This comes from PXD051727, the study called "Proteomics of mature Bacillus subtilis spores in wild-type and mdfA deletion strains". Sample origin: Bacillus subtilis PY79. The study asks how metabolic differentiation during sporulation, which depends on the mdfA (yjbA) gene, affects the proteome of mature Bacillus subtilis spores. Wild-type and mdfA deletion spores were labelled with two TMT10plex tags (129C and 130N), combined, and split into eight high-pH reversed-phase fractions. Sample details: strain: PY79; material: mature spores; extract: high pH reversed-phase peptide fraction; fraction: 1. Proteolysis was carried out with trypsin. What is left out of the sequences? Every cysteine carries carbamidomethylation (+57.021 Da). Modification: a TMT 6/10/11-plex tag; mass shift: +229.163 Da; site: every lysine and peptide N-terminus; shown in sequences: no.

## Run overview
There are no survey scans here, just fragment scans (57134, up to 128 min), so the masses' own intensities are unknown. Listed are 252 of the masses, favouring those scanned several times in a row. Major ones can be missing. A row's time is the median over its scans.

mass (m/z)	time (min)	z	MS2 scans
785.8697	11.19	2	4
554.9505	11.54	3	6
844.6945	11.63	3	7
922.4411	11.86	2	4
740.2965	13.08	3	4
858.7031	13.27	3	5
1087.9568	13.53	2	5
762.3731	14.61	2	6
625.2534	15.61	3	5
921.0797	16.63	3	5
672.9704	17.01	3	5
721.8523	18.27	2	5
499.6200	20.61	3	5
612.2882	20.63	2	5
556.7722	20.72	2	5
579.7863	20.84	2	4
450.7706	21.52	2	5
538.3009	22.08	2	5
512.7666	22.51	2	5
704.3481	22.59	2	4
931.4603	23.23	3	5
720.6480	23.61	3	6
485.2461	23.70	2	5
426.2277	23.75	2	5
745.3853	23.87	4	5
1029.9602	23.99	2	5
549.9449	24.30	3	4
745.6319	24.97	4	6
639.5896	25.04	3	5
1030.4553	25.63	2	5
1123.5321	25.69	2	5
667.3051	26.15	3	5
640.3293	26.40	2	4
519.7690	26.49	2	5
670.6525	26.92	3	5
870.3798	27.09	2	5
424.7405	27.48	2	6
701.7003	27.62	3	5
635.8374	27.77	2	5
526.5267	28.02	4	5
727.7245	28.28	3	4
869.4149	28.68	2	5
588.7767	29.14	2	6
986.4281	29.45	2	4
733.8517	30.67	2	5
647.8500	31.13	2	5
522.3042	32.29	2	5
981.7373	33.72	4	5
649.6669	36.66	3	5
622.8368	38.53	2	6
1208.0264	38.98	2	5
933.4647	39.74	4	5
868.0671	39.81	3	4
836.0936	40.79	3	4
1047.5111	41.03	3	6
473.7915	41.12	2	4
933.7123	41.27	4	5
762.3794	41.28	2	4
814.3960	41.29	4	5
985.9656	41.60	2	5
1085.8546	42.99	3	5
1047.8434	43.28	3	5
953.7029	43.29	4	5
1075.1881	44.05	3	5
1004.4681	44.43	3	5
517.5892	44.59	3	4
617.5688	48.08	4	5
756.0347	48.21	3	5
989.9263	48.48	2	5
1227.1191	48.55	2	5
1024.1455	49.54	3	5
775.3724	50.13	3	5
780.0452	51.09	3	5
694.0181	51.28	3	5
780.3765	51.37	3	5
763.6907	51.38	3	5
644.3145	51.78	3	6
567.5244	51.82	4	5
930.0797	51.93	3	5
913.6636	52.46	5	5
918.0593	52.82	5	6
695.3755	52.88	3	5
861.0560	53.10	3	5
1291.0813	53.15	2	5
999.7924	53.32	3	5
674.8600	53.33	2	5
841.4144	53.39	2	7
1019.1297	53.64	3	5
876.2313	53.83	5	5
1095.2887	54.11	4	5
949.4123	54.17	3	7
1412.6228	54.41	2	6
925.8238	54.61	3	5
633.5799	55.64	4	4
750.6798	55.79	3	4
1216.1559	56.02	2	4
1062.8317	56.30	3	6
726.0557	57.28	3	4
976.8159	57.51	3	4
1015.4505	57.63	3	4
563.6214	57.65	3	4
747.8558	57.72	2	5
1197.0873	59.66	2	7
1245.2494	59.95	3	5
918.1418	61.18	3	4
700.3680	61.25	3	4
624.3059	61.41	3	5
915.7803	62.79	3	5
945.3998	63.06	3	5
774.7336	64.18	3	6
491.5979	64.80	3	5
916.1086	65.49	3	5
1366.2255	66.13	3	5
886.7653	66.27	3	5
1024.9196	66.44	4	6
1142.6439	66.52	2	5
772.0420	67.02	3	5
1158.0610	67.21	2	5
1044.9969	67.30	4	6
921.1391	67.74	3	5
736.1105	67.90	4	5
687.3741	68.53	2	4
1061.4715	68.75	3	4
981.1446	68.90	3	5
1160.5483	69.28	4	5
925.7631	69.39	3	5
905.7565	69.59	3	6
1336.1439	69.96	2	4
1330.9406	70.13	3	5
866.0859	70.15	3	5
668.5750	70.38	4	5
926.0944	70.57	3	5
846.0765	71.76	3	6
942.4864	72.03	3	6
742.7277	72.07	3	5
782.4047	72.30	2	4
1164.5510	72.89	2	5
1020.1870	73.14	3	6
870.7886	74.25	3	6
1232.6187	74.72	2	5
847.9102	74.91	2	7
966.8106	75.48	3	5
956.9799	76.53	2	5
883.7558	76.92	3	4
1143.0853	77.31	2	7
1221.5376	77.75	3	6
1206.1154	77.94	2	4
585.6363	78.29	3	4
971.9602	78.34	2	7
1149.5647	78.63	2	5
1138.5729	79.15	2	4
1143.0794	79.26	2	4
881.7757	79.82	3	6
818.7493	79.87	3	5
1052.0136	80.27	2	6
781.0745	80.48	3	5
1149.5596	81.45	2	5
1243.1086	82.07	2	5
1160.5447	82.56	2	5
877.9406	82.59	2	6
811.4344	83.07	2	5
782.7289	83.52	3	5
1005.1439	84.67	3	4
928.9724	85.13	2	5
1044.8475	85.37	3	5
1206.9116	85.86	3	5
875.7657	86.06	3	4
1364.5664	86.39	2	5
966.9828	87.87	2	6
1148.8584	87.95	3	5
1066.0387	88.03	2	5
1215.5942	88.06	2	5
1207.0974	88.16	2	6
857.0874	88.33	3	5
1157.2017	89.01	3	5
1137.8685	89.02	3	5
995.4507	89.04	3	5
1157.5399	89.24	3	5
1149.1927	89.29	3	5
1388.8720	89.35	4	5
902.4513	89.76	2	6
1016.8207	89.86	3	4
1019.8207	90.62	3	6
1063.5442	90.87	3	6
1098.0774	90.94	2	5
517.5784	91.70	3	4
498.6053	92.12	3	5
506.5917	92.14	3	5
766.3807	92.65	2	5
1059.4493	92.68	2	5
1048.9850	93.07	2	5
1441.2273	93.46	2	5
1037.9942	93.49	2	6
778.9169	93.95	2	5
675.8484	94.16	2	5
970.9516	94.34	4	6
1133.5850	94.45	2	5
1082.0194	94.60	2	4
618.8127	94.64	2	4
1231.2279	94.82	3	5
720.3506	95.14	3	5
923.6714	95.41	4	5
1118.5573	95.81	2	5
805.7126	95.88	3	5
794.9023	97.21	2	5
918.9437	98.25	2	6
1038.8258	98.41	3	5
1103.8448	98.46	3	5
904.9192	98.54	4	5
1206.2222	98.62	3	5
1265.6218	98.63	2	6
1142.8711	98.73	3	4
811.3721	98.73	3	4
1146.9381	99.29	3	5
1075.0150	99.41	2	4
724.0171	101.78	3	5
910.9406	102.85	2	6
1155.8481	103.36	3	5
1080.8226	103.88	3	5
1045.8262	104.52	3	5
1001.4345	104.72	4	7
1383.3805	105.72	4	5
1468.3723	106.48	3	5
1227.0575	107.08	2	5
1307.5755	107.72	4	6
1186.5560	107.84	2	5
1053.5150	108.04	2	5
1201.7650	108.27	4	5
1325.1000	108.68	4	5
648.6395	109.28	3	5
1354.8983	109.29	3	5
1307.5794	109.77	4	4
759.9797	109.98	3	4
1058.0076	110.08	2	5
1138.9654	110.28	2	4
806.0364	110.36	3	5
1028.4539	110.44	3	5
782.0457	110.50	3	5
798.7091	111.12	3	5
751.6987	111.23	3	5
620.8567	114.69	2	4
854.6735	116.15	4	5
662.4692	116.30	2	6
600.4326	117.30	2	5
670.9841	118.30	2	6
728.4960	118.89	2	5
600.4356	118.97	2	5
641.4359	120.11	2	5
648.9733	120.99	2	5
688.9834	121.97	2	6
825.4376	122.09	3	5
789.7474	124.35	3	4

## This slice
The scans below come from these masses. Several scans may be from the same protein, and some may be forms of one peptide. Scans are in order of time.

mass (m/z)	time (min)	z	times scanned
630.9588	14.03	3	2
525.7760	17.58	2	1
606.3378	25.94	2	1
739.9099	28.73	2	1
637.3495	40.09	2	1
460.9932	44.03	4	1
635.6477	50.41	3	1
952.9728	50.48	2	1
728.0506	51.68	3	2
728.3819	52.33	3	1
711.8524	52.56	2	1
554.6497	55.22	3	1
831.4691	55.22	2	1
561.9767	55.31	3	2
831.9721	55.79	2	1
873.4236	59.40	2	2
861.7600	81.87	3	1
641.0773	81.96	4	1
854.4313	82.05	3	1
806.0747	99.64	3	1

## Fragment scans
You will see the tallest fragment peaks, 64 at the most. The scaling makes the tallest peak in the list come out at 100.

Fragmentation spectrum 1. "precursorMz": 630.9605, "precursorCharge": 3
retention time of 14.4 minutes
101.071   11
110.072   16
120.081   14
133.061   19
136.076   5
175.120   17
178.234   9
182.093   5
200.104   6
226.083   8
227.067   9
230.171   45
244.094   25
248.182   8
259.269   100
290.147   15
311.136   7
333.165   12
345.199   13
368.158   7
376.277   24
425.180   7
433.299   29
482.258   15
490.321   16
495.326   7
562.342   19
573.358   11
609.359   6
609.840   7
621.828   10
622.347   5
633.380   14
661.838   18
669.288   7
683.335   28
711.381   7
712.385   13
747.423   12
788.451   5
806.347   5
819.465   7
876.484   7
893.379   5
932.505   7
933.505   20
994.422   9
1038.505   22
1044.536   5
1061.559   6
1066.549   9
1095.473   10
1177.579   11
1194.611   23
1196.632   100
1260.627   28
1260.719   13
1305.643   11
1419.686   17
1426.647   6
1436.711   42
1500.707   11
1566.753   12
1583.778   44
Suggested sequence: N[Deamidated]HSNITTSHTYDDR
Est. probability: 99%
From: Biotin synthase (bioB, P53557)
Fragment assignments:
101.071   11 ?
110.072   16 imm(H)
120.081   14 ?
133.061   19 ?
136.076   5 imm(Y)
175.120   17 y1
178.234   9 ?
182.093   5 ?
200.104   6 ?
226.083   8 ?
227.067   9 ?
230.171   45 intact tag
244.094   25 ?
248.182   8 ?
259.269   100 ?
290.147   15 y2
311.136   7 ?
333.165   12 b4-H2O^2+
345.199   13 b1
368.158   7 ?
376.277   24 ?
425.180   7 ?
433.299   29 ?
482.258   15 b2
490.321   16 ?
495.326   7 ?
562.342   19 ?
573.358   11 ?
609.359   6 ?
609.840   7 ?
621.828   10 ?
622.347   5 ?
633.380   14 ?
661.838   18 ?
669.288   7 y5
683.335   28 b4
711.381   7 ?
712.385   13 ?
747.423   12 ?
788.451   5 ?
806.347   5 y6
819.465   7 ?
876.484   7 ?
893.379   5 y7
932.505   7 ?
933.505   20 ?
994.422   9 y8
1038.505   22 ?
1044.536   5 ?
1061.559   6 ?
1066.549   9 ?
1095.473   10 y9
1177.579   11 ?
1194.611   23 ?
1196.632   100 ?
1260.627   28 ?
1260.719   13 ?
1305.643   11 b10-H2O
1419.686   17 ?
1426.647   6 ?
1436.711   42 ?
1500.707   11 ?
1566.753   12 ?
1583.778   44 ?

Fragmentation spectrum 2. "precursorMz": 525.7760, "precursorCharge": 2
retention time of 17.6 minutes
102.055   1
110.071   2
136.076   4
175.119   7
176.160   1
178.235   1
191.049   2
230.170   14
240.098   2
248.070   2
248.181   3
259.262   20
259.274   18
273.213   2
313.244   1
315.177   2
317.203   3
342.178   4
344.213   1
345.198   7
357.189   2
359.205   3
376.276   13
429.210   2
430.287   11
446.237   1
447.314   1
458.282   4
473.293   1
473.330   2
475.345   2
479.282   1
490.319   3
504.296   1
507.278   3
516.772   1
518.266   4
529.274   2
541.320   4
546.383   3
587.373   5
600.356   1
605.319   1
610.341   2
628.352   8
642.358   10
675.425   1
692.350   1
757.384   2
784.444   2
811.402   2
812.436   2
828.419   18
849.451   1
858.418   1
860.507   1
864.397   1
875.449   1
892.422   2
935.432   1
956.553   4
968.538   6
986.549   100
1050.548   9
Suggested sequence: DIM[Oxidation]SPSR
Est. probability: 90%
From: Putative signal peptide peptidase SppA (sppA, O34525)
Fragment assignments:
102.055   1 ?
110.071   2 ?
136.076   4 ?
175.119   7 y1
176.160   1 ?
178.235   1 ?
191.049   2 ?
230.170   14 intact tag
240.098   2 ?
248.070   2 ?
248.181   3 ?
259.262   20 ?
259.274   18 ?
273.213   2 ?
313.244   1 ?
315.177   2 ?
317.203   3 a1
342.178   4 y3-NH3
344.213   1 ?
345.198   7 b1
357.189   2 ?
359.205   3 y3
376.276   13 ?
429.210   2 y4-NH3
430.287   11 a2
446.237   1 y4
447.314   1 ?
458.282   4 b2
473.293   1 ?
473.330   2 ?
475.345   2 ?
479.282   1 ?
490.319   3 ?
504.296   1 ?
507.278   3 ?
516.772   1 p-H2O^2+
518.266   4 ?
529.274   2 y5-CH4SO
541.320   4 b3-CH4SO
546.383   3 ?
587.373   5 ?
600.356   1 ?
605.319   1 b3
610.341   2 ?
628.352   8 b4-CH4SO
642.358   10 y6-CH4SO
675.425   1 ?
692.350   1 b4
757.384   2 ?
784.444   2 ?
811.402   2 ?
812.436   2 b6-CH4SO
828.419   18 ?
849.451   1 ?
858.418   1 b6-H2O
860.507   1 ?
864.397   1 ?
875.449   1 ?
892.422   2 ?
935.432   1 ?
956.553   4 ?
968.538   6 ?
986.549   100 ?
1050.548   9 p

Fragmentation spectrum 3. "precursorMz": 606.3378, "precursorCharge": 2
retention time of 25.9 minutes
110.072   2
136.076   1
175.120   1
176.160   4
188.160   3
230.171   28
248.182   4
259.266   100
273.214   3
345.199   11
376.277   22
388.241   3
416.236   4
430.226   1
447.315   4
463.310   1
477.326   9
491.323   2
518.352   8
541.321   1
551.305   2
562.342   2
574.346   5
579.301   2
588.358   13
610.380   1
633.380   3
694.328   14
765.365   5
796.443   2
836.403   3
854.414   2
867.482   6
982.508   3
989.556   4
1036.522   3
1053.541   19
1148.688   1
Suggested sequence: N[Deamidated]AYDAAK
Est. probability: 99%
From: Purine nucleoside phosphorylase DeoD-type (deoD, O34925)
Fragment assignments:
110.072   2 ?
136.076   1 imm(Y)
175.120   1 ?
176.160   4 ?
188.160   3 ?
230.171   28 intact tag
248.182   4 ?
259.266   100 ?
273.214   3 ?
345.199   11 b1
376.277   22 y1
388.241   3 a2
416.236   4 b2
430.226   1 ?
447.315   4 y2
463.310   1 ?
477.326   9 ?
491.323   2 ?
518.352   8 y3
541.321   1 ?
551.305   2 a3
562.342   2 ?
574.346   5 ?
579.301   2 b3
588.358   13 ?
610.380   1 ?
633.380   3 y4
694.328   14 b4
765.365   5 b5
796.443   2 y5
836.403   3 b6
854.414   2 ?
867.482   6 y6
982.508   3 ?
989.556   4 ?
1036.522   3 ?
1053.541   19 ?
1148.688   1 ?

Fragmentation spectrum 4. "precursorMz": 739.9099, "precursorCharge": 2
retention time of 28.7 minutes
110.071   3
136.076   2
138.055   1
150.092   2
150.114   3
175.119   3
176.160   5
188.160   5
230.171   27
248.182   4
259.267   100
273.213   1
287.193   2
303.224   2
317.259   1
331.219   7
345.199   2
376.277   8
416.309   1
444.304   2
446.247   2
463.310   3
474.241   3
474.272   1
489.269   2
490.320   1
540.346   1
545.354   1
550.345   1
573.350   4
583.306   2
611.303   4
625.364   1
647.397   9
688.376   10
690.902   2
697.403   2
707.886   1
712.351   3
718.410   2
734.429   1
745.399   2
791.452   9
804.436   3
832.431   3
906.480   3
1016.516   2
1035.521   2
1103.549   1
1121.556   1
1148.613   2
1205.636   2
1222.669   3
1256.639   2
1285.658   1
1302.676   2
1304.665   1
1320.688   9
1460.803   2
Suggested sequence: TLEN[Deamidated]GSPSSK
Est. probability: 99%
From: Putative signal peptide peptidase SppA (sppA, O34525)
Fragment assignments:
110.071   3 ?
136.076   2 ?
138.055   1 ?
150.092   2 ?
150.114   3 ?
175.119   3 ?
176.160   5 ?
188.160   5 ?
230.171   27 intact tag
248.182   4 ?
259.267   100 ?
273.213   1 ?
287.193   2 ?
303.224   2 a1
317.259   1 ?
331.219   7 b1
345.199   2 ?
376.277   8 y1
416.309   1 a2
444.304   2 b2
446.247   2 ?
463.310   3 y2
474.241   3 ?
474.272   1 ?
489.269   2 ?
490.320   1 ?
540.346   1 ?
545.354   1 a3
550.345   1 y3
573.350   4 b3
583.306   2 ?
611.303   4 ?
625.364   1 ?
647.397   9 y4
688.376   10 b4
690.902   2 ?
697.403   2 ?
707.886   1 ?
712.351   3 ?
718.410   2 ?
734.429   1 y5
745.399   2 b5
791.452   9 y6
804.436   3 a6
832.431   3 b6
906.480   3 y7
1016.516   2 b8
1035.521   2 y8
1103.549   1 b9
1121.556   1 ?
1148.613   2 y9
1205.636   2 ?
1222.669   3 ?
1256.639   2 ?
1285.658   1 ?
1302.676   2 ?
1304.665   1 ?
1320.688   9 ?
1460.803   2 ?

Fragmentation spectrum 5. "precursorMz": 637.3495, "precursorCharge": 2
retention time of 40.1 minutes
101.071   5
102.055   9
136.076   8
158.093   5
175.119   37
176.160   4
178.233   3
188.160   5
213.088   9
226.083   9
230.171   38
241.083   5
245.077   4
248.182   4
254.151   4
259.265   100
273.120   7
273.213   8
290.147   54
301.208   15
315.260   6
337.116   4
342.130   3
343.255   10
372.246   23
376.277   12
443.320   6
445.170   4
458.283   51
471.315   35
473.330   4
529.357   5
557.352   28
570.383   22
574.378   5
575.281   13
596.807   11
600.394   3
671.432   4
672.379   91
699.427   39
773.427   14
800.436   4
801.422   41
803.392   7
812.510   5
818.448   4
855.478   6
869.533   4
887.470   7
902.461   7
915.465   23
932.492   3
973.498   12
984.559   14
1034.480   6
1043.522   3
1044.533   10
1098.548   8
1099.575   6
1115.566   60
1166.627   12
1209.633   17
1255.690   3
Suggested sequence: AAVVEIGDDR
Est. probability: 99%
From: Peptide deformylase 1 (defA, P94462)
Fragment assignments:
101.071   5 ?
102.055   9 imm(E)
136.076   8 ?
158.093   5 y1-NH3
175.119   37 y1
176.160   4 ?
178.233   3 ?
188.160   5 ?
213.088   9 ?
226.083   9 ?
230.171   38 intact tag
241.083   5 ?
245.077   4 ?
248.182   4 ?
254.151   4 ?
259.265   100 ?
273.120   7 y2-NH3
273.213   8 a1
290.147   54 y2
301.208   15 b1
315.260   6 ?
337.116   4 ?
342.130   3 ?
343.255   10 ?
372.246   23 b2
376.277   12 ?
443.320   6 a3
445.170   4 y4-NH3
458.283   51 ?
471.315   35 b3
473.330   4 ?
529.357   5 ?
557.352   28 ?
570.383   22 b4
574.378   5 ?
575.281   13 y5
596.807   11 ?
600.394   3 ?
671.432   4 a5
672.379   91 ?
699.427   39 b5
773.427   14 ?
800.436   4 ?
801.422   41 ?
803.392   7 y7
812.510   5 b6
818.448   4 ?
855.478   6 ?
869.533   4 b7
887.470   7 ?
902.461   7 y8
915.465   23 ?
932.492   3 ?
973.498   12 y9
984.559   14 b8
1034.480   6 ?
1043.522   3 ?
1044.533   10 ?
1098.548   8 ?
1099.575   6 ?
1115.566   60 ?
1166.627   12 ?
1209.633   17 ?
1255.690   3 ?

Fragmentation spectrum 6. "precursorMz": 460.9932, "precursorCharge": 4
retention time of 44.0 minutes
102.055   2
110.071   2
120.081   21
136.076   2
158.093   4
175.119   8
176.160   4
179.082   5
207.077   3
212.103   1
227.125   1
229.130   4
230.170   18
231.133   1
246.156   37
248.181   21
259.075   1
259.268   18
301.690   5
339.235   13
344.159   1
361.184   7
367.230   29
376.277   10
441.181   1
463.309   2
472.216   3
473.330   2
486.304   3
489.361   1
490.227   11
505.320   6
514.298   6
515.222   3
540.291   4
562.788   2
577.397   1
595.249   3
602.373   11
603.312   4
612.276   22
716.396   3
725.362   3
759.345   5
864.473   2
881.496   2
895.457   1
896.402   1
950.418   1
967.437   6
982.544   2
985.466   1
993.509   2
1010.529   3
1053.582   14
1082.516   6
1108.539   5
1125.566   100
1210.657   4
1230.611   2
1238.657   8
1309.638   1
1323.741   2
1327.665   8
Suggested sequence: HFPNREDLLEDAR
Est. probability: 99%
From: Enoyl-[acyl-carrier-protein] reductase [NADPH] FabL (fabL, P71079)
Fragment assignments:
102.055   2 imm(E)
110.071   2 imm(H)
120.081   21 imm(F)
136.076   2 ?
158.093   4 y1-NH3
175.119   8 y1
176.160   4 ?
179.082   5 ?
207.077   3 ?
212.103   1 int. PN
227.125   1 ?
229.130   4 y2-NH3
230.170   18 intact tag
231.133   1 ?
246.156   37 y2
248.181   21 ?
259.075   1 ?
259.268   18 ?
301.690   5 ?
339.235   13 a1
344.159   1 y3-NH3
361.184   7 y3
367.230   29 b1
376.277   10 ?
441.181   1 ?
463.309   2 ?
472.216   3 y4-H2O
473.330   2 ?
486.304   3 a2
489.361   1 ?
490.227   11 y4
505.320   6 ?
514.298   6 b2
515.222   3 int. NRED
540.291   4 ?
562.788   2 ?
577.397   1 ?
595.249   3 ?
602.373   11 ?
603.312   4 y5
612.276   22 int. PNRED
716.396   3 y6
725.362   3 int. PNREDL
759.345   5 ?
864.473   2 b5-NH3
881.496   2 b5
895.457   1 ?
896.402   1 ?
950.418   1 ?
967.437   6 ?
982.544   2 ?
985.466   1 ?
993.509   2 b6-NH3
1010.529   3 ?
1053.582   14 ?
1082.516   6 ?
1108.539   5 b7-NH3
1125.566   100 b7
1210.657   4 a8
1230.611   2 y10
1238.657   8 b8
1309.638   1 ?
1323.741   2 ?
1327.665   8 y11

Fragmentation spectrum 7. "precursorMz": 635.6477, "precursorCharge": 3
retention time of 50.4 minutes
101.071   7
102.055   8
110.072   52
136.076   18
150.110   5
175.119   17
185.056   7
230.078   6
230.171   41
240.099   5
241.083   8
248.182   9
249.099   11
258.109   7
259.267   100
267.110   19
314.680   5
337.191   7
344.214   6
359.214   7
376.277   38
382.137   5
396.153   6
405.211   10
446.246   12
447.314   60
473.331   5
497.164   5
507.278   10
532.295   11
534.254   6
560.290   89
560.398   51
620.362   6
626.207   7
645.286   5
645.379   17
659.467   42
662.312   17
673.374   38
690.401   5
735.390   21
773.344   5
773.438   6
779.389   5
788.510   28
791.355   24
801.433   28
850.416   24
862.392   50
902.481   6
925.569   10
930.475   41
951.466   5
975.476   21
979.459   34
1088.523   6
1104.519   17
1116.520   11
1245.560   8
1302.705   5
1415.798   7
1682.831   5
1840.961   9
Suggested sequence: ESNLQEIAEQETER
Est. probability: 90%
From: Uncharacterized protein YkrK (ykrK, O31656)
Fragment assignments:
101.071   7 imm(Q)
102.055   8 imm(E)
110.072   52 ?
136.076   18 ?
150.110   5 ?
175.119   17 y1
185.056   7 ?
230.078   6 ?
230.171   41 intact tag
240.099   5 ?
241.083   8 ?
248.182   9 ?
249.099   11 ?
258.109   7 ?
259.267   100 ?
267.110   19 ?
314.680   5 ?
337.191   7 ?
344.214   6 ?
359.214   7 b1
376.277   38 ?
382.137   5 ?
396.153   6 ?
405.211   10 y3
446.246   12 b2
447.314   60 ?
473.331   5 ?
497.164   5 ?
507.278   10 ?
532.295   11 a3
534.254   6 y4
560.290   89 b3
560.398   51 ?
620.362   6 ?
626.207   7 ?
645.286   5 y5-NH3
645.379   17 a4
659.467   42 ?
662.312   17 y5
673.374   38 b4
690.401   5 ?
735.390   21 ?
773.344   5 y6-H2O
773.438   6 a5
779.389   5 ?
788.510   28 ?
791.355   24 y6
801.433   28 b5
850.416   24 ?
862.392   50 y7
902.481   6 a6
925.569   10 ?
930.475   41 b6
951.466   5 ?
975.476   21 y8
979.459   34 ?
1088.523   6 ?
1104.519   17 y9
1116.520   11 ?
1245.560   8 ?
1302.705   5 ?
1415.798   7 ?
1682.831   5 ?
1840.961   9 ?

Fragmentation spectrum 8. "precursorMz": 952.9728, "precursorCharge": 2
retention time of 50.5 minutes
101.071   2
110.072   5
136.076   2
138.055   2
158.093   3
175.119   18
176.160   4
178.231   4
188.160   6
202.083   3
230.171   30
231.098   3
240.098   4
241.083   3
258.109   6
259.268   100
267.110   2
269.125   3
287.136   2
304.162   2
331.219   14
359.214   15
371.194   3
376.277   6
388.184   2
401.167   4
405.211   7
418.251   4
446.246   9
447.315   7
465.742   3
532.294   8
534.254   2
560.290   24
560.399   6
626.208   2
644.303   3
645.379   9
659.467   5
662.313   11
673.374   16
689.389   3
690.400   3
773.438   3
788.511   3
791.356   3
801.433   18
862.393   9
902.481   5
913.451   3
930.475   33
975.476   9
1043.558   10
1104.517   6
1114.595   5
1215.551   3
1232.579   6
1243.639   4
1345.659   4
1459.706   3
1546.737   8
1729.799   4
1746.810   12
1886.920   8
Same neutral mass as scan 7, in a different charge state and at about the same time. Shared peaks include scan 7's y1, y3, y4, y5, y6, y7, y8 and y9.
Suggested sequence: ESNLQEIAEQETER
Est. probability: 99%
From: Uncharacterized protein YkrK (ykrK, O31656)
Fragment assignments:
101.071   2 imm(Q)
110.072   5 ?
136.076   2 ?
138.055   2 ?
158.093   3 y1-NH3
175.119   18 y1
176.160   4 ?
178.231   4 ?
188.160   6 ?
202.083   3 int. SN
230.171   30 intact tag
231.098   3 int. ET
240.098   4 int. QE-H2O
241.083   3 ?
258.109   6 int. QE
259.268   100 ?
267.110   2 ?
269.125   3 ?
287.136   2 y2-NH3
304.162   2 y2
331.219   14 a1
359.214   15 b1
371.194   3 int. LQE
376.277   6 ?
388.184   2 y3-NH3
401.167   4 ?
405.211   7 y3
418.251   4 a2
446.246   9 b2
447.315   7 ?
465.742   3 ?
532.294   8 a3
534.254   2 y4
560.290   24 b3
560.399   6 ?
626.208   2 ?
644.303   3 y5-H2O
645.379   9 a4
659.467   5 ?
662.313   11 y5
673.374   16 b4
689.389   3 ?
690.400   3 ?
773.438   3 a5
788.511   3 ?
791.356   3 y6
801.433   18 b5
862.393   9 y7
902.481   5 a6
913.451   3 b6-NH3
930.475   33 b6
975.476   9 y8
1043.558   10 b7
1104.517   6 y9
1114.595   5 b8
1215.551   3 y10-NH3
1232.579   6 y10
1243.639   4 b9
1345.659   4 y11
1459.706   3 y12
1546.737   8 y13
1729.799   4 ?
1746.810   12 ?
1886.920   8 ?

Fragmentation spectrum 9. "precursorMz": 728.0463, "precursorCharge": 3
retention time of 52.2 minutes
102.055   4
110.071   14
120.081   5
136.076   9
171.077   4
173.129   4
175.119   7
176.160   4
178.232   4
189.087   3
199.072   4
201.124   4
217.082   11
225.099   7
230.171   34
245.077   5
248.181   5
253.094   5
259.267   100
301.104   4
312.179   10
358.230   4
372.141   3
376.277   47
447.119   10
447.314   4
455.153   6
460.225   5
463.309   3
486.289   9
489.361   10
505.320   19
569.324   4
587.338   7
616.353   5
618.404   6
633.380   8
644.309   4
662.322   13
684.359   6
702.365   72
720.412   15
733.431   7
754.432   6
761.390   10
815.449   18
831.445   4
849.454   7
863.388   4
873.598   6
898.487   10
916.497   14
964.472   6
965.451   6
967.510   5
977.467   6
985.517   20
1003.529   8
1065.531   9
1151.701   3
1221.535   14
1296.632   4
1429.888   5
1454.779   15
Suggested sequence: GAQTDLTSLTDESQEK isolated at M+1
Est. probability: 99%
From: Putative signal peptide peptidase SppA (sppA, O34525)
Fragment assignments:
102.055   4 imm(E)
110.071   14 ?
120.081   5 ?
136.076   9 ?
171.077   4 int. TS-H2O
173.129   4 int. SL-CO
175.119   7 ?
176.160   4 ?
178.232   4 ?
189.087   3 int. TS
199.072   4 int. TD-H2O
201.124   4 int. SL
217.082   11 int. TD
225.099   7 ?
230.171   34 intact tag
245.077   5 int. DE
248.181   5 ?
253.094   5 ?
259.267   100 ?
301.104   4 ?
312.179   10 ?
358.230   4 b2
372.141   3 ?
376.277   47 y1
447.119   10 ?
447.314   4 ?
455.153   6 ?
460.225   5 ?
463.309   3 ?
486.289   9 b3
489.361   10 ?
505.320   19 y2
569.324   4 b4-H2O
587.338   7 b4
616.353   5 y3-NH3
618.404   6 ?
633.380   8 y3
644.309   4 ?
662.322   13 ?
684.359   6 b5-H2O
702.365   72 b5
720.412   15 y4
733.431   7 ?
754.432   6 ?
761.390   10 ?
815.449   18 b6
831.445   4 y5-H2O
849.454   7 y5
863.388   4 ?
873.598   6 ?
898.487   10 b7-H2O
916.497   14 b7
964.472   6 ?
965.451   6 ?
967.510   5 ?
977.467   6 ?
985.517   20 b8-H2O
1003.529   8 b8
1065.531   9 y7
1151.701   3 ?
1221.535   14 ?
1296.632   4 ?
1429.888   5 ?
1454.779   15 ?

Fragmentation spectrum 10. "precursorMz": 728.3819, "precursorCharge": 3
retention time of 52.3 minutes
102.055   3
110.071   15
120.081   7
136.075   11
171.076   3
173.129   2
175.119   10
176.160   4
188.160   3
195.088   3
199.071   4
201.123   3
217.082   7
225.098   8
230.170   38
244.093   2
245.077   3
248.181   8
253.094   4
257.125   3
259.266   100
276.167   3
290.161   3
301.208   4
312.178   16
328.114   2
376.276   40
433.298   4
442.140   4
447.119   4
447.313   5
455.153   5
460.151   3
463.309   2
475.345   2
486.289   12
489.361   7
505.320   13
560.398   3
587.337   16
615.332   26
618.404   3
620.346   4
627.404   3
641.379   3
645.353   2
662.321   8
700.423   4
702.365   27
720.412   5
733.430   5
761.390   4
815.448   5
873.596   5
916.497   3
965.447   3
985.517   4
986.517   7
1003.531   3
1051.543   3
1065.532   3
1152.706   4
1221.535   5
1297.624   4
Suggested sequence: GAQTDLTSLTDESQEK isolated at M+2
Est. probability: 99%
From: Putative signal peptide peptidase SppA (sppA, O34525)
Fragment assignments:
102.055   3 imm(E)
110.071   15 ?
120.081   7 ?
136.075   11 ?
171.076   3 ?
173.129   2 ?
175.119   10 ?
176.160   4 ?
188.160   3 ?
195.088   3 ?
199.071   4 ?
201.123   3 ?
217.082   7 ?
225.098   8 ?
230.170   38 intact tag
244.093   2 ?
245.077   3 ?
248.181   8 ?
253.094   4 ?
257.125   3 ?
259.266   100 ?
276.167   3 ?
290.161   3 ?
301.208   4 ?
312.178   16 ?
328.114   2 ?
376.276   40 y1
433.298   4 ?
442.140   4 ?
447.119   4 ?
447.313   5 ?
455.153   5 ?
460.151   3 ?
463.309   2 ?
475.345   2 ?
486.289   12 b3
489.361   7 ?
505.320   13 y2
560.398   3 ?
587.337   16 b4
615.332   26 ?
618.404   3 ?
620.346   4 ?
627.404   3 ?
641.379   3 ?
645.353   2 ?
662.321   8 ?
700.423   4 ?
702.365   27 b5
720.412   5 y4
733.430   5 ?
761.390   4 ?
815.448   5 b6
873.596   5 ?
916.497   3 b7
965.447   3 ?
985.517   4 b8-H2O
986.517   7 b8-H2O 13C
1003.531   3 b8
1051.543   3 ?
1065.532   3 y7
1152.706   4 ?
1221.535   5 ?
1297.624   4 ?

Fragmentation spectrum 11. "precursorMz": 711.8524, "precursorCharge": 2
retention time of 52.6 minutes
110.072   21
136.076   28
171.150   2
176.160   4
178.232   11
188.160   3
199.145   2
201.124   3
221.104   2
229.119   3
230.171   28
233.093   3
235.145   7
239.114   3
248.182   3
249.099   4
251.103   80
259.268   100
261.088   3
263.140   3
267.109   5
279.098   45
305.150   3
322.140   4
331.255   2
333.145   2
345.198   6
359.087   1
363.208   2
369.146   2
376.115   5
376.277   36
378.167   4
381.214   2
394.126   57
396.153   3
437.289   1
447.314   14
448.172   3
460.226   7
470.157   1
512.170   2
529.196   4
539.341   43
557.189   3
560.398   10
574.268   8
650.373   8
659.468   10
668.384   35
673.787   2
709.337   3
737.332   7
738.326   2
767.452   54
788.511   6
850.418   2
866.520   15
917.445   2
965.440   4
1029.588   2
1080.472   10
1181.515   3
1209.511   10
Suggested sequence: unidentified

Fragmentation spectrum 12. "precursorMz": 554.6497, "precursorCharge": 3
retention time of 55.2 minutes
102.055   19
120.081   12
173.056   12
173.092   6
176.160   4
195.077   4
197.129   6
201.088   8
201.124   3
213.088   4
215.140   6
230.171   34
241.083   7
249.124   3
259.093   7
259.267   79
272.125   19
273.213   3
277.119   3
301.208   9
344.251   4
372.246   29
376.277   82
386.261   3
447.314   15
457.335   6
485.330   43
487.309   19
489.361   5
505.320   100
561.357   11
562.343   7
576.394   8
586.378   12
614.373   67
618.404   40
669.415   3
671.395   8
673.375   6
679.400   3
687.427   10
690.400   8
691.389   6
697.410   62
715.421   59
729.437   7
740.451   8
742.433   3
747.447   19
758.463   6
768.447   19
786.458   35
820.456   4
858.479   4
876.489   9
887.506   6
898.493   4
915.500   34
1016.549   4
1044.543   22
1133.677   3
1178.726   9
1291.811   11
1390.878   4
Suggested sequence: AALETAEEIEK
Est. probability: 99%
From: Enoyl-[acyl-carrier-protein] reductase [NADPH] FabL (fabL, P71079)
Fragment assignments:
102.055   19 imm(E)
120.081   12 ?
173.056   12 ?
173.092   6 int. TA
176.160   4 ?
195.077   4 ?
197.129   6 ?
201.088   8 int. AE
201.124   3 ?
213.088   4 ?
215.140   6 ?
230.171   34 intact tag
241.083   7 int. EE-H2O
249.124   3 ?
259.093   7 int. EE
259.267   79 ?
272.125   19 ?
273.213   3 a1
277.119   3 ?
301.208   9 b1
344.251   4 a2
372.246   29 b2
376.277   82 y1
386.261   3 ?
447.314   15 ?
457.335   6 a3
485.330   43 b3
487.309   19 y2-H2O
489.361   5 ?
505.320   100 y2
561.357   11 ?
562.343   7 ?
576.394   8 ?
586.378   12 a4
614.373   67 b4
618.404   40 y3
669.415   3 ?
671.395   8 ?
673.375   6 ?
679.400   3 ?
687.427   10 a5
690.400   8 ?
691.389   6 ?
697.410   62 b5-H2O
715.421   59 b5
729.437   7 y4-H2O
740.451   8 ?
742.433   3 ?
747.447   19 y4
758.463   6 a6
768.447   19 b6-H2O
786.458   35 b6
820.456   4 ?
858.479   4 y5-H2O
876.489   9 y5
887.506   6 a7
898.493   4 ?
915.500   34 b7
1016.549   4 a8
1044.543   22 b8
1133.677   3 ?
1178.726   9 ?
1291.811   11 ?
1390.878   4 ?

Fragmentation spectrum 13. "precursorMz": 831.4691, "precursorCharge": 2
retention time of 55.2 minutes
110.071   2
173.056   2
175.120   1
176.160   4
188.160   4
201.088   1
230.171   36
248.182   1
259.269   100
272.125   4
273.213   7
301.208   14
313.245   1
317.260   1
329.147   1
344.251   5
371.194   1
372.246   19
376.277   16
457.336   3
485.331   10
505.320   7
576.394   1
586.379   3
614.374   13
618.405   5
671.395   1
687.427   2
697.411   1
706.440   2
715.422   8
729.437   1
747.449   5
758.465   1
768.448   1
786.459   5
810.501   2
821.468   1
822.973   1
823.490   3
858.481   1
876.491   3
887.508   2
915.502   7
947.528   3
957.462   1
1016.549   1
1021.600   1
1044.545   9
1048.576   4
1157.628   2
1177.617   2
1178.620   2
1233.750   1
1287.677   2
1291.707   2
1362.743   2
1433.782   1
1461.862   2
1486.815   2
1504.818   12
Same neutral mass as scan 12, at another charge and at about the same time. The peaks in common include scan 12's b6, b7, b8, y1, y2, y3, y4 and y5.
Suggested sequence: AALETAEEIEK
Est. probability: 99%
From: Enoyl-[acyl-carrier-protein] reductase [NADPH] FabL (fabL, P71079)
Fragment assignments:
110.071   2 ?
173.056   2 ?
175.120   1 ?
176.160   4 ?
188.160   4 ?
201.088   1 int. AE
230.171   36 intact tag
248.182   1 ?
259.269   100 ?
272.125   4 ?
273.213   7 a1
301.208   14 b1
313.245   1 ?
317.260   1 ?
329.147   1 ?
344.251   5 a2
371.194   1 ?
372.246   19 b2
376.277   16 y1
457.336   3 a3
485.331   10 b3
505.320   7 y2
576.394   1 ?
586.379   3 a4
614.374   13 b4
618.405   5 y3
671.395   1 ?
687.427   2 a5
697.411   1 b5-H2O
706.440   2 ?
715.422   8 b5
729.437   1 y4-H2O
747.449   5 y4
758.465   1 a6
768.448   1 b6-H2O
786.459   5 b6
810.501   2 ?
821.468   1 ?
822.973   1 ?
823.490   3 ?
858.481   1 y5-H2O
876.491   3 y5
887.508   2 a7
915.502   7 b7
947.528   3 y6
957.462   1 ?
1016.549   1 a8
1021.600   1 ?
1044.545   9 b8
1048.576   4 y7
1157.628   2 b9
1177.617   2 y8
1178.620   2 y8 13C
1233.750   1 ?
1287.677   2 ?
1291.707   2 ?
1362.743   2 ?
1433.782   1 ?
1461.862   2 ?
1486.815   2 ?
1504.818   12 ?

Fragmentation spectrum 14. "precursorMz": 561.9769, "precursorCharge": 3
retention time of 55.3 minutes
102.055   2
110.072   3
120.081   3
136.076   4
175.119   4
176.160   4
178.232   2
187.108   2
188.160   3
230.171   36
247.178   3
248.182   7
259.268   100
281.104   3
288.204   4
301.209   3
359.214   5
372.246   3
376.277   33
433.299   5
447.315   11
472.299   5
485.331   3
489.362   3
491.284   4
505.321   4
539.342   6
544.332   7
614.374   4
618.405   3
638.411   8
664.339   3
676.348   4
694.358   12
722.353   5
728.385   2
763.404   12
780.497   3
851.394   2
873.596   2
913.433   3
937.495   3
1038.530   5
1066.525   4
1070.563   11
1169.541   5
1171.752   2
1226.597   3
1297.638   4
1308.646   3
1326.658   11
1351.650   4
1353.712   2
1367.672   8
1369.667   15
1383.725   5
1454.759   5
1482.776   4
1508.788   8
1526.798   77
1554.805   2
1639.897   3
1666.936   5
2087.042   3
Suggested sequence: AALETAEEIEK + a sodium ion in place of a proton (+21.982 Da) (site open)
Est. probability: 40%
From: Enoyl-[acyl-carrier-protein] reductase [NADPH] FabL (fabL, P71079), if the peptide is right
Fragment assignments:
102.055   2 imm(E)
110.072   3 ?
120.081   3 ?
136.076   4 ?
175.119   4 ?
176.160   4 ?
178.232   2 ?
187.108   2 ?
188.160   3 ?
230.171   36 intact tag
247.178   3 ?
248.182   7 ?
259.268   100 ?
281.104   3 ?
288.204   4 ?
301.209   3 b1
359.214   5 ?
372.246   3 b2
376.277   33 y1
433.299   5 ?
447.315   11 ?
472.299   5 ?
485.331   3 b3
489.362   3 ?
491.284   4 ?
505.321   4 y2
539.342   6 ?
544.332   7 ?
614.374   4 b4
618.405   3 y3
638.411   8 ?
664.339   3 ?
676.348   4 ?
694.358   12 ?
722.353   5 ?
728.385   2 ?
763.404   12 ?
780.497   3 ?
851.394   2 ?
873.596   2 ?
913.433   3 ?
937.495   3 ?
1038.530   5 a8
1066.525   4 b8
1070.563   11 y7
1169.541   5 ?
1171.752   2 ?
1226.597   3 ?
1297.638   4 ?
1308.646   3 b10
1326.658   11 ?
1351.650   4 ?
1353.712   2 ?
1367.672   8 ?
1369.667   15 ?
1383.725   5 y10
1454.759   5 ?
1482.776   4 ?
1508.788   8 ?
1526.798   77 ?
1554.805   2 ?
1639.897   3 ?
1666.936   5 ?
2087.042   3 ?

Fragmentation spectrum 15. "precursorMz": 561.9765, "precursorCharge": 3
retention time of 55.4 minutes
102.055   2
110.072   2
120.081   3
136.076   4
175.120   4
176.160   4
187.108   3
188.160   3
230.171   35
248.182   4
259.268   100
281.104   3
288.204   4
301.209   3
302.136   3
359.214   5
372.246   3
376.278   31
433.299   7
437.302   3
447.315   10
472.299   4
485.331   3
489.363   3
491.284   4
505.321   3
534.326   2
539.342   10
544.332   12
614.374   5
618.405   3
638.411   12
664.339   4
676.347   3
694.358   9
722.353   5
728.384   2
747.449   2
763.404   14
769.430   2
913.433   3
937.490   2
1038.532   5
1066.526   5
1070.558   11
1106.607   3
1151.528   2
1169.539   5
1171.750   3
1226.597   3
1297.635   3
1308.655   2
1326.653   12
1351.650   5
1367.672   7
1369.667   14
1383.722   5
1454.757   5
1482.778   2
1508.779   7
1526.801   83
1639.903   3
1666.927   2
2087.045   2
Suggested sequence: AALETAEEIEK with a sodium ion in place of a proton (+21.982 Da) (unlocalised)
Est. probability: 40%
From: Enoyl-[acyl-carrier-protein] reductase [NADPH] FabL (fabL, P71079), if the peptide is right
Fragment assignments:
102.055   2 imm(E)
110.072   2 ?
120.081   3 ?
136.076   4 ?
175.120   4 ?
176.160   4 ?
187.108   3 ?
188.160   3 ?
230.171   35 intact tag
248.182   4 ?
259.268   100 ?
281.104   3 ?
288.204   4 ?
301.209   3 b1
302.136   3 ?
359.214   5 ?
372.246   3 b2
376.278   31 y1
433.299   7 ?
437.302   3 ?
447.315   10 ?
472.299   4 ?
485.331   3 b3
489.363   3 ?
491.284   4 ?
505.321   3 y2
534.326   2 ?
539.342   10 ?
544.332   12 ?
614.374   5 b4
618.405   3 y3
638.411   12 ?
664.339   4 ?
676.347   3 ?
694.358   9 ?
722.353   5 ?
728.384   2 ?
747.449   2 y4
763.404   14 ?
769.430   2 ?
913.433   3 ?
937.490   2 b7
1038.532   5 a8
1066.526   5 b8
1070.558   11 y7
1106.607   3 ?
1151.528   2 ?
1169.539   5 ?
1171.750   3 ?
1226.597   3 ?
1297.635   3 ?
1308.655   2 b10
1326.653   12 ?
1351.650   5 ?
1367.672   7 ?
1369.667   14 ?
1383.722   5 y10
1454.757   5 ?
1482.778   2 ?
1508.779   7 ?
1526.801   83 ?
1639.903   3 ?
1666.927   2 ?
2087.045   2 ?

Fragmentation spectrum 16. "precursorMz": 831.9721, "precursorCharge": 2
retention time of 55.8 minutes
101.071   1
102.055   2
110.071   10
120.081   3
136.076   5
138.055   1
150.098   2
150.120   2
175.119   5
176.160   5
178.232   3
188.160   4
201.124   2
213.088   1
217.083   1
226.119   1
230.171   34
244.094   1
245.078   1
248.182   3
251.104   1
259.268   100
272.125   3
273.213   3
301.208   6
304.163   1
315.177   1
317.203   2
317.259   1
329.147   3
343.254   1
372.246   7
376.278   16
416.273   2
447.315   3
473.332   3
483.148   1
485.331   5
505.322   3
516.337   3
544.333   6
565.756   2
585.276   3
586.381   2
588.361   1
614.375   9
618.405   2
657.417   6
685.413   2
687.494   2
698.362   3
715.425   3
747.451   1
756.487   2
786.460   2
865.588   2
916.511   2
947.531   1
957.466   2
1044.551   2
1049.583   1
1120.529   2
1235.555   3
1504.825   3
Suggested sequence: AALETAEEIEK isolated at M+1
Est. probability: 99%
From: Enoyl-[acyl-carrier-protein] reductase [NADPH] FabL (fabL, P71079)
Fragment assignments:
101.071   1 ?
102.055   2 imm(E)
110.071   10 ?
120.081   3 ?
136.076   5 ?
138.055   1 ?
150.098   2 ?
150.120   2 ?
175.119   5 ?
176.160   5 ?
178.232   3 ?
188.160   4 ?
201.124   2 ?
213.088   1 ?
217.083   1 ?
226.119   1 ?
230.171   34 intact tag
244.094   1 ?
245.078   1 ?
248.182   3 ?
251.104   1 ?
259.268   100 ?
272.125   3 ?
273.213   3 a1
301.208   6 b1
304.163   1 ?
315.177   1 ?
317.203   2 ?
317.259   1 ?
329.147   3 ?
343.254   1 ?
372.246   7 b2
376.278   16 y1
416.273   2 ?
447.315   3 ?
473.332   3 ?
483.148   1 ?
485.331   5 b3
505.322   3 y2
516.337   3 ?
544.333   6 ?
565.756   2 ?
585.276   3 ?
586.381   2 a4
588.361   1 ?
614.375   9 b4
618.405   2 y3
657.417   6 ?
685.413   2 ?
687.494   2 ?
698.362   3 ?
715.425   3 b5
747.451   1 y4
756.487   2 ?
786.460   2 b6
865.588   2 ?
916.511   2 ?
947.531   1 y6
957.466   2 ?
1044.551   2 b8
1049.583   1 ?
1120.529   2 ?
1235.555   3 ?
1504.825   3 ?

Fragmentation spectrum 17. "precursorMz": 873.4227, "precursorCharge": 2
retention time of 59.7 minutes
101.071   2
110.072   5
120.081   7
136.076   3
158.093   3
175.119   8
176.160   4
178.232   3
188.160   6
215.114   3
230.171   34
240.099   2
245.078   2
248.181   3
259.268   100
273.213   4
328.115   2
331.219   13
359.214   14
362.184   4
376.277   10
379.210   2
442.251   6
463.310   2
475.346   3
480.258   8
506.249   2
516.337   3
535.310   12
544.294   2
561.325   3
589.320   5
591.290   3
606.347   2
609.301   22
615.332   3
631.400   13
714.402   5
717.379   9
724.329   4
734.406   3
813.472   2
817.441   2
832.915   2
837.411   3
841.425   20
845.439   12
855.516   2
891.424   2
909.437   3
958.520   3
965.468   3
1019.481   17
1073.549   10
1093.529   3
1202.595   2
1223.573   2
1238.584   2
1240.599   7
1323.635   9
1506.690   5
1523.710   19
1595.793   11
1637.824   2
Suggested sequence: EM[Oxidation]FQQIDETFGR
Est. probability: 99%
From: Enoyl-[acyl-carrier-protein] reductase [NADPH] FabL (fabL, P71079)
Fragment assignments:
101.071   2 imm(Q)
110.072   5 ?
120.081   7 imm(F)
136.076   3 ?
158.093   3 y1-NH3
175.119   8 y1
176.160   4 ?
178.232   3 ?
188.160   6 ?
215.114   3 y2-NH3
230.171   34 intact tag
240.099   2 ?
245.078   2 ?
248.181   3 ?
259.268   100 ?
273.213   4 ?
328.115   2 ?
331.219   13 a1
359.214   14 b1
362.184   4 y3-NH3
376.277   10 ?
379.210   2 y3
442.251   6 b2-CH4SO
463.310   2 ?
475.346   3 ?
480.258   8 y4
506.249   2 b2
516.337   3 ?
535.310   12 ?
544.294   2 ?
561.325   3 ?
589.320   5 b3-CH4SO
591.290   3 y5-H2O
606.347   2 ?
609.301   22 y5
615.332   3 ?
631.400   13 ?
714.402   5 ?
717.379   9 b4-CH4SO
724.329   4 y6
734.406   3 ?
813.472   2 ?
817.441   2 ?
832.915   2 ?
837.411   3 y7
841.425   20 p-CH4SO^2+
845.439   12 b5-CH4SO
855.516   2 ?
891.424   2 b5-H2O
909.437   3 b5
958.520   3 b6-CH4SO
965.468   3 y8
1019.481   17 ?
1073.549   10 b7-CH4SO
1093.529   3 y9
1202.595   2 b8-CH4SO
1223.573   2 y10-NH3
1238.584   2 ?
1240.599   7 y10
1323.635   9 y11-CH4SO
1506.690   5 ?
1523.710   19 ?
1595.793   11 ?
1637.824   2 ?

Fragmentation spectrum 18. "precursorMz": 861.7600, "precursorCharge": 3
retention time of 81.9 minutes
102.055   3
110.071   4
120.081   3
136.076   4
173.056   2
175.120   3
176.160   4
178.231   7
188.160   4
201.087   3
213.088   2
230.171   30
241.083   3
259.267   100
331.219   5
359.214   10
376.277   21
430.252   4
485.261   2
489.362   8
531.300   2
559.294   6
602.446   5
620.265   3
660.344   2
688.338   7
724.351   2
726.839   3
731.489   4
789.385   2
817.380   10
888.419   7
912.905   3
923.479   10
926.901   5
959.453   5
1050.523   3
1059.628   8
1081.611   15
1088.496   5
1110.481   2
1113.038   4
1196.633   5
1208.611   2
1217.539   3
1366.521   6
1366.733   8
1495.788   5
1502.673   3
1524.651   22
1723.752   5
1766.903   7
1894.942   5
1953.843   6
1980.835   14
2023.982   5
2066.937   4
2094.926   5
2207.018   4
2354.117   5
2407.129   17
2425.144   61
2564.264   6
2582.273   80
Suggested sequence: EAEEEAAEEAVDAQEELLK with a sodium ion in place of a proton (+21.982 Da); the site is not settled
Est. probability: 90%
From: Large-conductance mechanosensitive channel (mscL, P94585)
Fragment assignments:
102.055   3 imm(E)
110.071   4 ?
120.081   3 ?
136.076   4 ?
173.056   2 ?
175.120   3 ?
176.160   4 ?
178.231   7 ?
188.160   4 ?
201.087   3 ?
213.088   2 ?
230.171   30 intact tag
241.083   3 ?
259.267   100 ?
331.219   5 a1
359.214   10 b1
376.277   21 y1
430.252   4 b2
485.261   2 int. EELL
489.362   8 y2
531.300   2 a3
559.294   6 b3
602.446   5 y3
620.265   3 ?
660.344   2 a4
688.338   7 b4
724.351   2 ?
726.839   3 ?
731.489   4 y4
789.385   2 a5
817.380   10 b5
888.419   7 b6
912.905   3 ?
923.479   10 ?
926.901   5 ?
959.453   5 b7
1050.523   3 ?
1059.628   8 y7
1081.611   15 ?
1088.496   5 b8
1110.481   2 ?
1113.038   4 y18^2+
1196.633   5 y8
1208.611   2 ?
1217.539   3 b9
1366.521   6 ?
1366.733   8 y10
1495.788   5 y11
1502.673   3 ?
1524.651   22 b12
1723.752   5 b14
1766.903   7 y14
1894.942   5 ?
1953.843   6 ?
1980.835   14 ?
2023.982   5 ?
2066.937   4 a17
2094.926   5 b17
2207.018   4 ?
2354.117   5 ?
2407.129   17 ?
2425.144   61 ?
2564.264   6 ?
2582.273   80 ?

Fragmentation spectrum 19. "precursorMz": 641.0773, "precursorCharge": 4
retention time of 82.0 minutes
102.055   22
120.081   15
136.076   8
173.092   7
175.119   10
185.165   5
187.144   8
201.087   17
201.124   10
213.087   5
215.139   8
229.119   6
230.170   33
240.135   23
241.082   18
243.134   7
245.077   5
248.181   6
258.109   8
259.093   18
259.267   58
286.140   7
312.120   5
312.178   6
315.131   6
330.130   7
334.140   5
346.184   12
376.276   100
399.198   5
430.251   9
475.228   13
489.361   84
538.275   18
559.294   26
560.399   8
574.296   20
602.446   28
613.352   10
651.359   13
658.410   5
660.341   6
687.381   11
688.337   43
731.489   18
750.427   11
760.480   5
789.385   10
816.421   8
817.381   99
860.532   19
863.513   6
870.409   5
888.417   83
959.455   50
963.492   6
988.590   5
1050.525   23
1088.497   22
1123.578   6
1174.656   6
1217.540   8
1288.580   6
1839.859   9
Compared with scan 18, the neutral mass is about 21.98 Da lighter. The peaks in common include that scan's b6, b7, b8, b9, y1, y2, y3 and y4. Moved by the same mass: that scan's y8 to 1174.656.
Suggested sequence: EAEEEAAEEAVDAQEELLK
Est. probability: 99%
From: Large-conductance mechanosensitive channel (mscL, P94585)
Fragment assignments:
102.055   22 imm(E)
120.081   15 ?
136.076   8 ?
173.092   7 int. AE-CO
175.119   10 ?
185.165   5 ?
187.144   8 ?
201.087   17 int. AE
201.124   10 ?
213.087   5 ?
215.139   8 int. EL-CO
229.119   6 ?
230.170   33 intact tag
240.135   23 ?
241.082   18 int. EE-H2O
243.134   7 int. EL
245.077   5 ?
248.181   6 ?
258.109   8 int. QE
259.093   18 int. EE
259.267   58 ?
286.140   7 int. AVD
312.120   5 int. AEE-H2O
312.178   6 ?
315.131   6 int. DAQ
330.130   7 int. AEE
334.140   5 ?
346.184   12 ?
376.276   100 y1
399.198   5 ?
430.251   9 b2
475.228   13 ?
489.361   84 y2
538.275   18 ?
559.294   26 b3
560.399   8 ?
574.296   20 ?
602.446   28 y3
613.352   10 ?
651.359   13 ?
658.410   5 ?
660.341   6 a4
687.381   11 ?
688.337   43 b4
731.489   18 y4
750.427   11 ?
760.480   5 ?
789.385   10 a5
816.421   8 ?
817.381   99 b5
860.532   19 y5
863.513   6 ?
870.409   5 b6-H2O
888.417   83 b6
959.455   50 b7
963.492   6 ?
988.590   5 y6
1050.525   23 ?
1088.497   22 b8
1123.578   6 ?
1174.656   6 y8
1217.540   8 b9
1288.580   6 b10
1839.859   9 ?

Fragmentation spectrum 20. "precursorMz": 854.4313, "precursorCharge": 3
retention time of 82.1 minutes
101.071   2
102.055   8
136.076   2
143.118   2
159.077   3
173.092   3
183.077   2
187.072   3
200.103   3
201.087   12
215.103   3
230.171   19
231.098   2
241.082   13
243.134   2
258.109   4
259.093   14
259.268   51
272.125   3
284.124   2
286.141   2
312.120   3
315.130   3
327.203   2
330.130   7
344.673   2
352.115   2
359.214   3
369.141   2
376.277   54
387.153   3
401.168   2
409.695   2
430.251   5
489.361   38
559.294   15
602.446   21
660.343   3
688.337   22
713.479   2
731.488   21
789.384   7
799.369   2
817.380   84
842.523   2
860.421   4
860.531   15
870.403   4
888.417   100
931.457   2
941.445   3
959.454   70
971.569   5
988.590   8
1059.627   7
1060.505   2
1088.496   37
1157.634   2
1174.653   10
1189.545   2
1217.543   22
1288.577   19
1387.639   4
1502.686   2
Same neutral mass as scan 19, at another charge and at about the same time. The peaks in common include scan 19's b10, y1, y2, y3, y4, y5, y6 and y8.
Suggested sequence: EAEEEAAEEAVDAQEELLK
Est. probability: 99%
From: Large-conductance mechanosensitive channel (mscL, P94585)
Fragment assignments:
101.071   2 imm(Q)
102.055   8 imm(E)
136.076   2 ?
143.118   2 ?
159.077   3 int. DA-CO
173.092   3 int. AE-CO
183.077   2 int. AE-H2O
187.072   3 int. DA
200.103   3 int. AQ
201.087   12 int. AE
215.103   3 int. VD
230.171   19 intact tag
231.098   2 int. EE-CO
241.082   13 int. EE-H2O
243.134   2 int. EL
258.109   4 int. QE
259.093   14 int. EE
259.268   51 ?
272.125   3 int. EAA
284.124   2 ?
286.141   2 int. AVD
312.120   3 int. AEE-H2O
315.130   3 int. DAQ
327.203   2 ?
330.130   7 int. AEE
344.673   2 ?
352.115   2 ?
359.214   3 b1
369.141   2 int. QEE-H2O
376.277   54 y1
387.153   3 int. QEE
401.168   2 int. EEAA
409.695   2 ?
430.251   5 b2
489.361   38 y2
559.294   15 b3
602.446   21 y3
660.343   3 a4
688.337   22 b4
713.479   2 y4-H2O
731.488   21 y4
789.384   7 a5
799.369   2 b5-H2O
817.380   84 b5
842.523   2 y5-H2O
860.421   4 a6
860.531   15 y5
870.403   4 b6-H2O
888.417   100 b6
931.457   2 a7
941.445   3 b7-H2O
959.454   70 b7
971.569   5 y6-NH3
988.590   8 y6
1059.627   7 y7
1060.505   2 a8
1088.496   37 b8
1157.634   2 y8-NH3
1174.653   10 y8
1189.545   2 a9
1217.543   22 b9
1288.577   19 b10
1387.639   4 b11
1502.686   2 b12

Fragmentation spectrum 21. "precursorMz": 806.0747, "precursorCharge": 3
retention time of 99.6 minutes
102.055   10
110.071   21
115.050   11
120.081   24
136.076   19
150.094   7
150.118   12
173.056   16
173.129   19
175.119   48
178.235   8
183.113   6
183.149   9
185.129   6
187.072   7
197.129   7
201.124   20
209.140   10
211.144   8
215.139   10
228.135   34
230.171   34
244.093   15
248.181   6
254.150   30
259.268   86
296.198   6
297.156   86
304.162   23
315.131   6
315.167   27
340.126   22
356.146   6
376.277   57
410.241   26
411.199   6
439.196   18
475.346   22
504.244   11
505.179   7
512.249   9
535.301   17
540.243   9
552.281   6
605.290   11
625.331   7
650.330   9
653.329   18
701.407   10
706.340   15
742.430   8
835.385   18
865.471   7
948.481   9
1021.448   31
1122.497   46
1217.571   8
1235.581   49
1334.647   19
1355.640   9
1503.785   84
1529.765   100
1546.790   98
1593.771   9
Suggested sequence: SILTVSDHVLTGEETTAEER
Est. probability: 90%
From: Purine nucleoside phosphorylase DeoD-type (deoD, O34925)
Fragment assignments:
102.055   10 imm(E)
110.071   21 imm(H)
115.050   11 ?
120.081   24 ?
136.076   19 ?
150.094   7 ?
150.118   12 ?
173.056   16 ?
173.129   19 ?
175.119   48 y1
178.235   8 ?
183.113   6 ?
183.149   9 ?
185.129   6 ?
187.072   7 ?
197.129   7 ?
201.124   20 ?
209.140   10 ?
211.144   8 ?
215.139   10 ?
228.135   34 ?
230.171   34 intact tag
244.093   15 ?
248.181   6 ?
254.150   30 ?
259.268   86 ?
296.198   6 ?
297.156   86 ?
304.162   23 y2
315.131   6 ?
315.167   27 ?
340.126   22 int. SDH
356.146   6 ?
376.277   57 ?
410.241   26 ?
411.199   6 ?
439.196   18 int. VSDH
475.346   22 ?
504.244   11 y4
505.179   7 ?
512.249   9 ?
535.301   17 ?
540.243   9 ?
552.281   6 ?
605.290   11 y5
625.331   7 ?
650.330   9 ?
653.329   18 ?
701.407   10 ?
706.340   15 y6
742.430   8 ?
835.385   18 y7
865.471   7 ?
948.481   9 ?
1021.448   31 y9
1122.497   46 y10
1217.571   8 y11-H2O
1235.581   49 y11
1334.647   19 y12
1355.640   9 ?
1503.785   84 ?
1529.765   100 ?
1546.790   98 ?
1593.771   9 ?

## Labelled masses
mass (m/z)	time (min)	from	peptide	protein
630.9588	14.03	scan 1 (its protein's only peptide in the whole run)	N[Deamidated]HSNITTSHTYDDR	bioB (rests on one peptide)
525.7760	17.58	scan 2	DIM[Oxidation]SPSR	sppA
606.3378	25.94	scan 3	N[Deamidated]AYDAAK	deoD
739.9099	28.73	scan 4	TLEN[Deamidated]GSPSSK	sppA
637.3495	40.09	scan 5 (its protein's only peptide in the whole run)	AAVVEIGDDR	defA (rests on one peptide)
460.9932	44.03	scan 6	HFPNREDLLEDAR	fabL
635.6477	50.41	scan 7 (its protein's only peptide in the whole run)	ESNLQEIAEQETER	ykrK (rests on one peptide)
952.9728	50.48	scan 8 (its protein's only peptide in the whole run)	ESNLQEIAEQETER	ykrK (rests on one peptide)
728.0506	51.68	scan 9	GAQTDLTSLTDESQEK isolated at M+1	sppA
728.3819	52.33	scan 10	GAQTDLTSLTDESQEK isolated at M+2	sppA
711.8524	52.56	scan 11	unknown	-
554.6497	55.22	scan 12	AALETAEEIEK	fabL
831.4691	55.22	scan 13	AALETAEEIEK	fabL
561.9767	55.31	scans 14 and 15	AALETAEEIEK with a sodium ion in place of a proton (+21.982 Da) (unlocalised) (only a guess)	fabL, if the peptide is right
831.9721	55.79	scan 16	AALETAEEIEK isolated at M+1	fabL
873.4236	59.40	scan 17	EM[Oxidation]FQQIDETFGR	fabL
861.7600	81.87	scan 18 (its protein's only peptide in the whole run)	EAEEEAAEEAVDAQEELLK plus a sodium ion in place of a proton (+21.982 Da), site not determined	mscL (rests on one peptide)
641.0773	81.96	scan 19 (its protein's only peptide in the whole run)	EAEEEAAEEAVDAQEELLK	mscL (rests on one peptide)
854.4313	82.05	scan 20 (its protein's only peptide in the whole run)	EAEEEAAEEAVDAQEELLK	mscL (rests on one peptide)
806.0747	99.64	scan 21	SILTVSDHVLTGEETTAEER	deoD

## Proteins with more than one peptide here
- Scans 2, 4, 9 and 10: 3 peptides of Putative signal peptide peptidase SppA (sppA, O34525). These scans cover residues 34-59 and 200-206 of its 335 residues.
- Scans 3 and 21: 2 peptides of Purine nucleoside phosphorylase DeoD-type (deoD, O34925). These scans cover residues 136-142 and 197-216 of its 233 residues.
- Scans 6, 12, 13, 16 and 17: 3 peptides of Enoyl-[acyl-carrier-protein] reductase [NADPH] FabL (fabL, P71079). These scans cover residues 41-51, 71-82 and 194-206 of its 250 residues. Scans 14 and 15 may belong here too.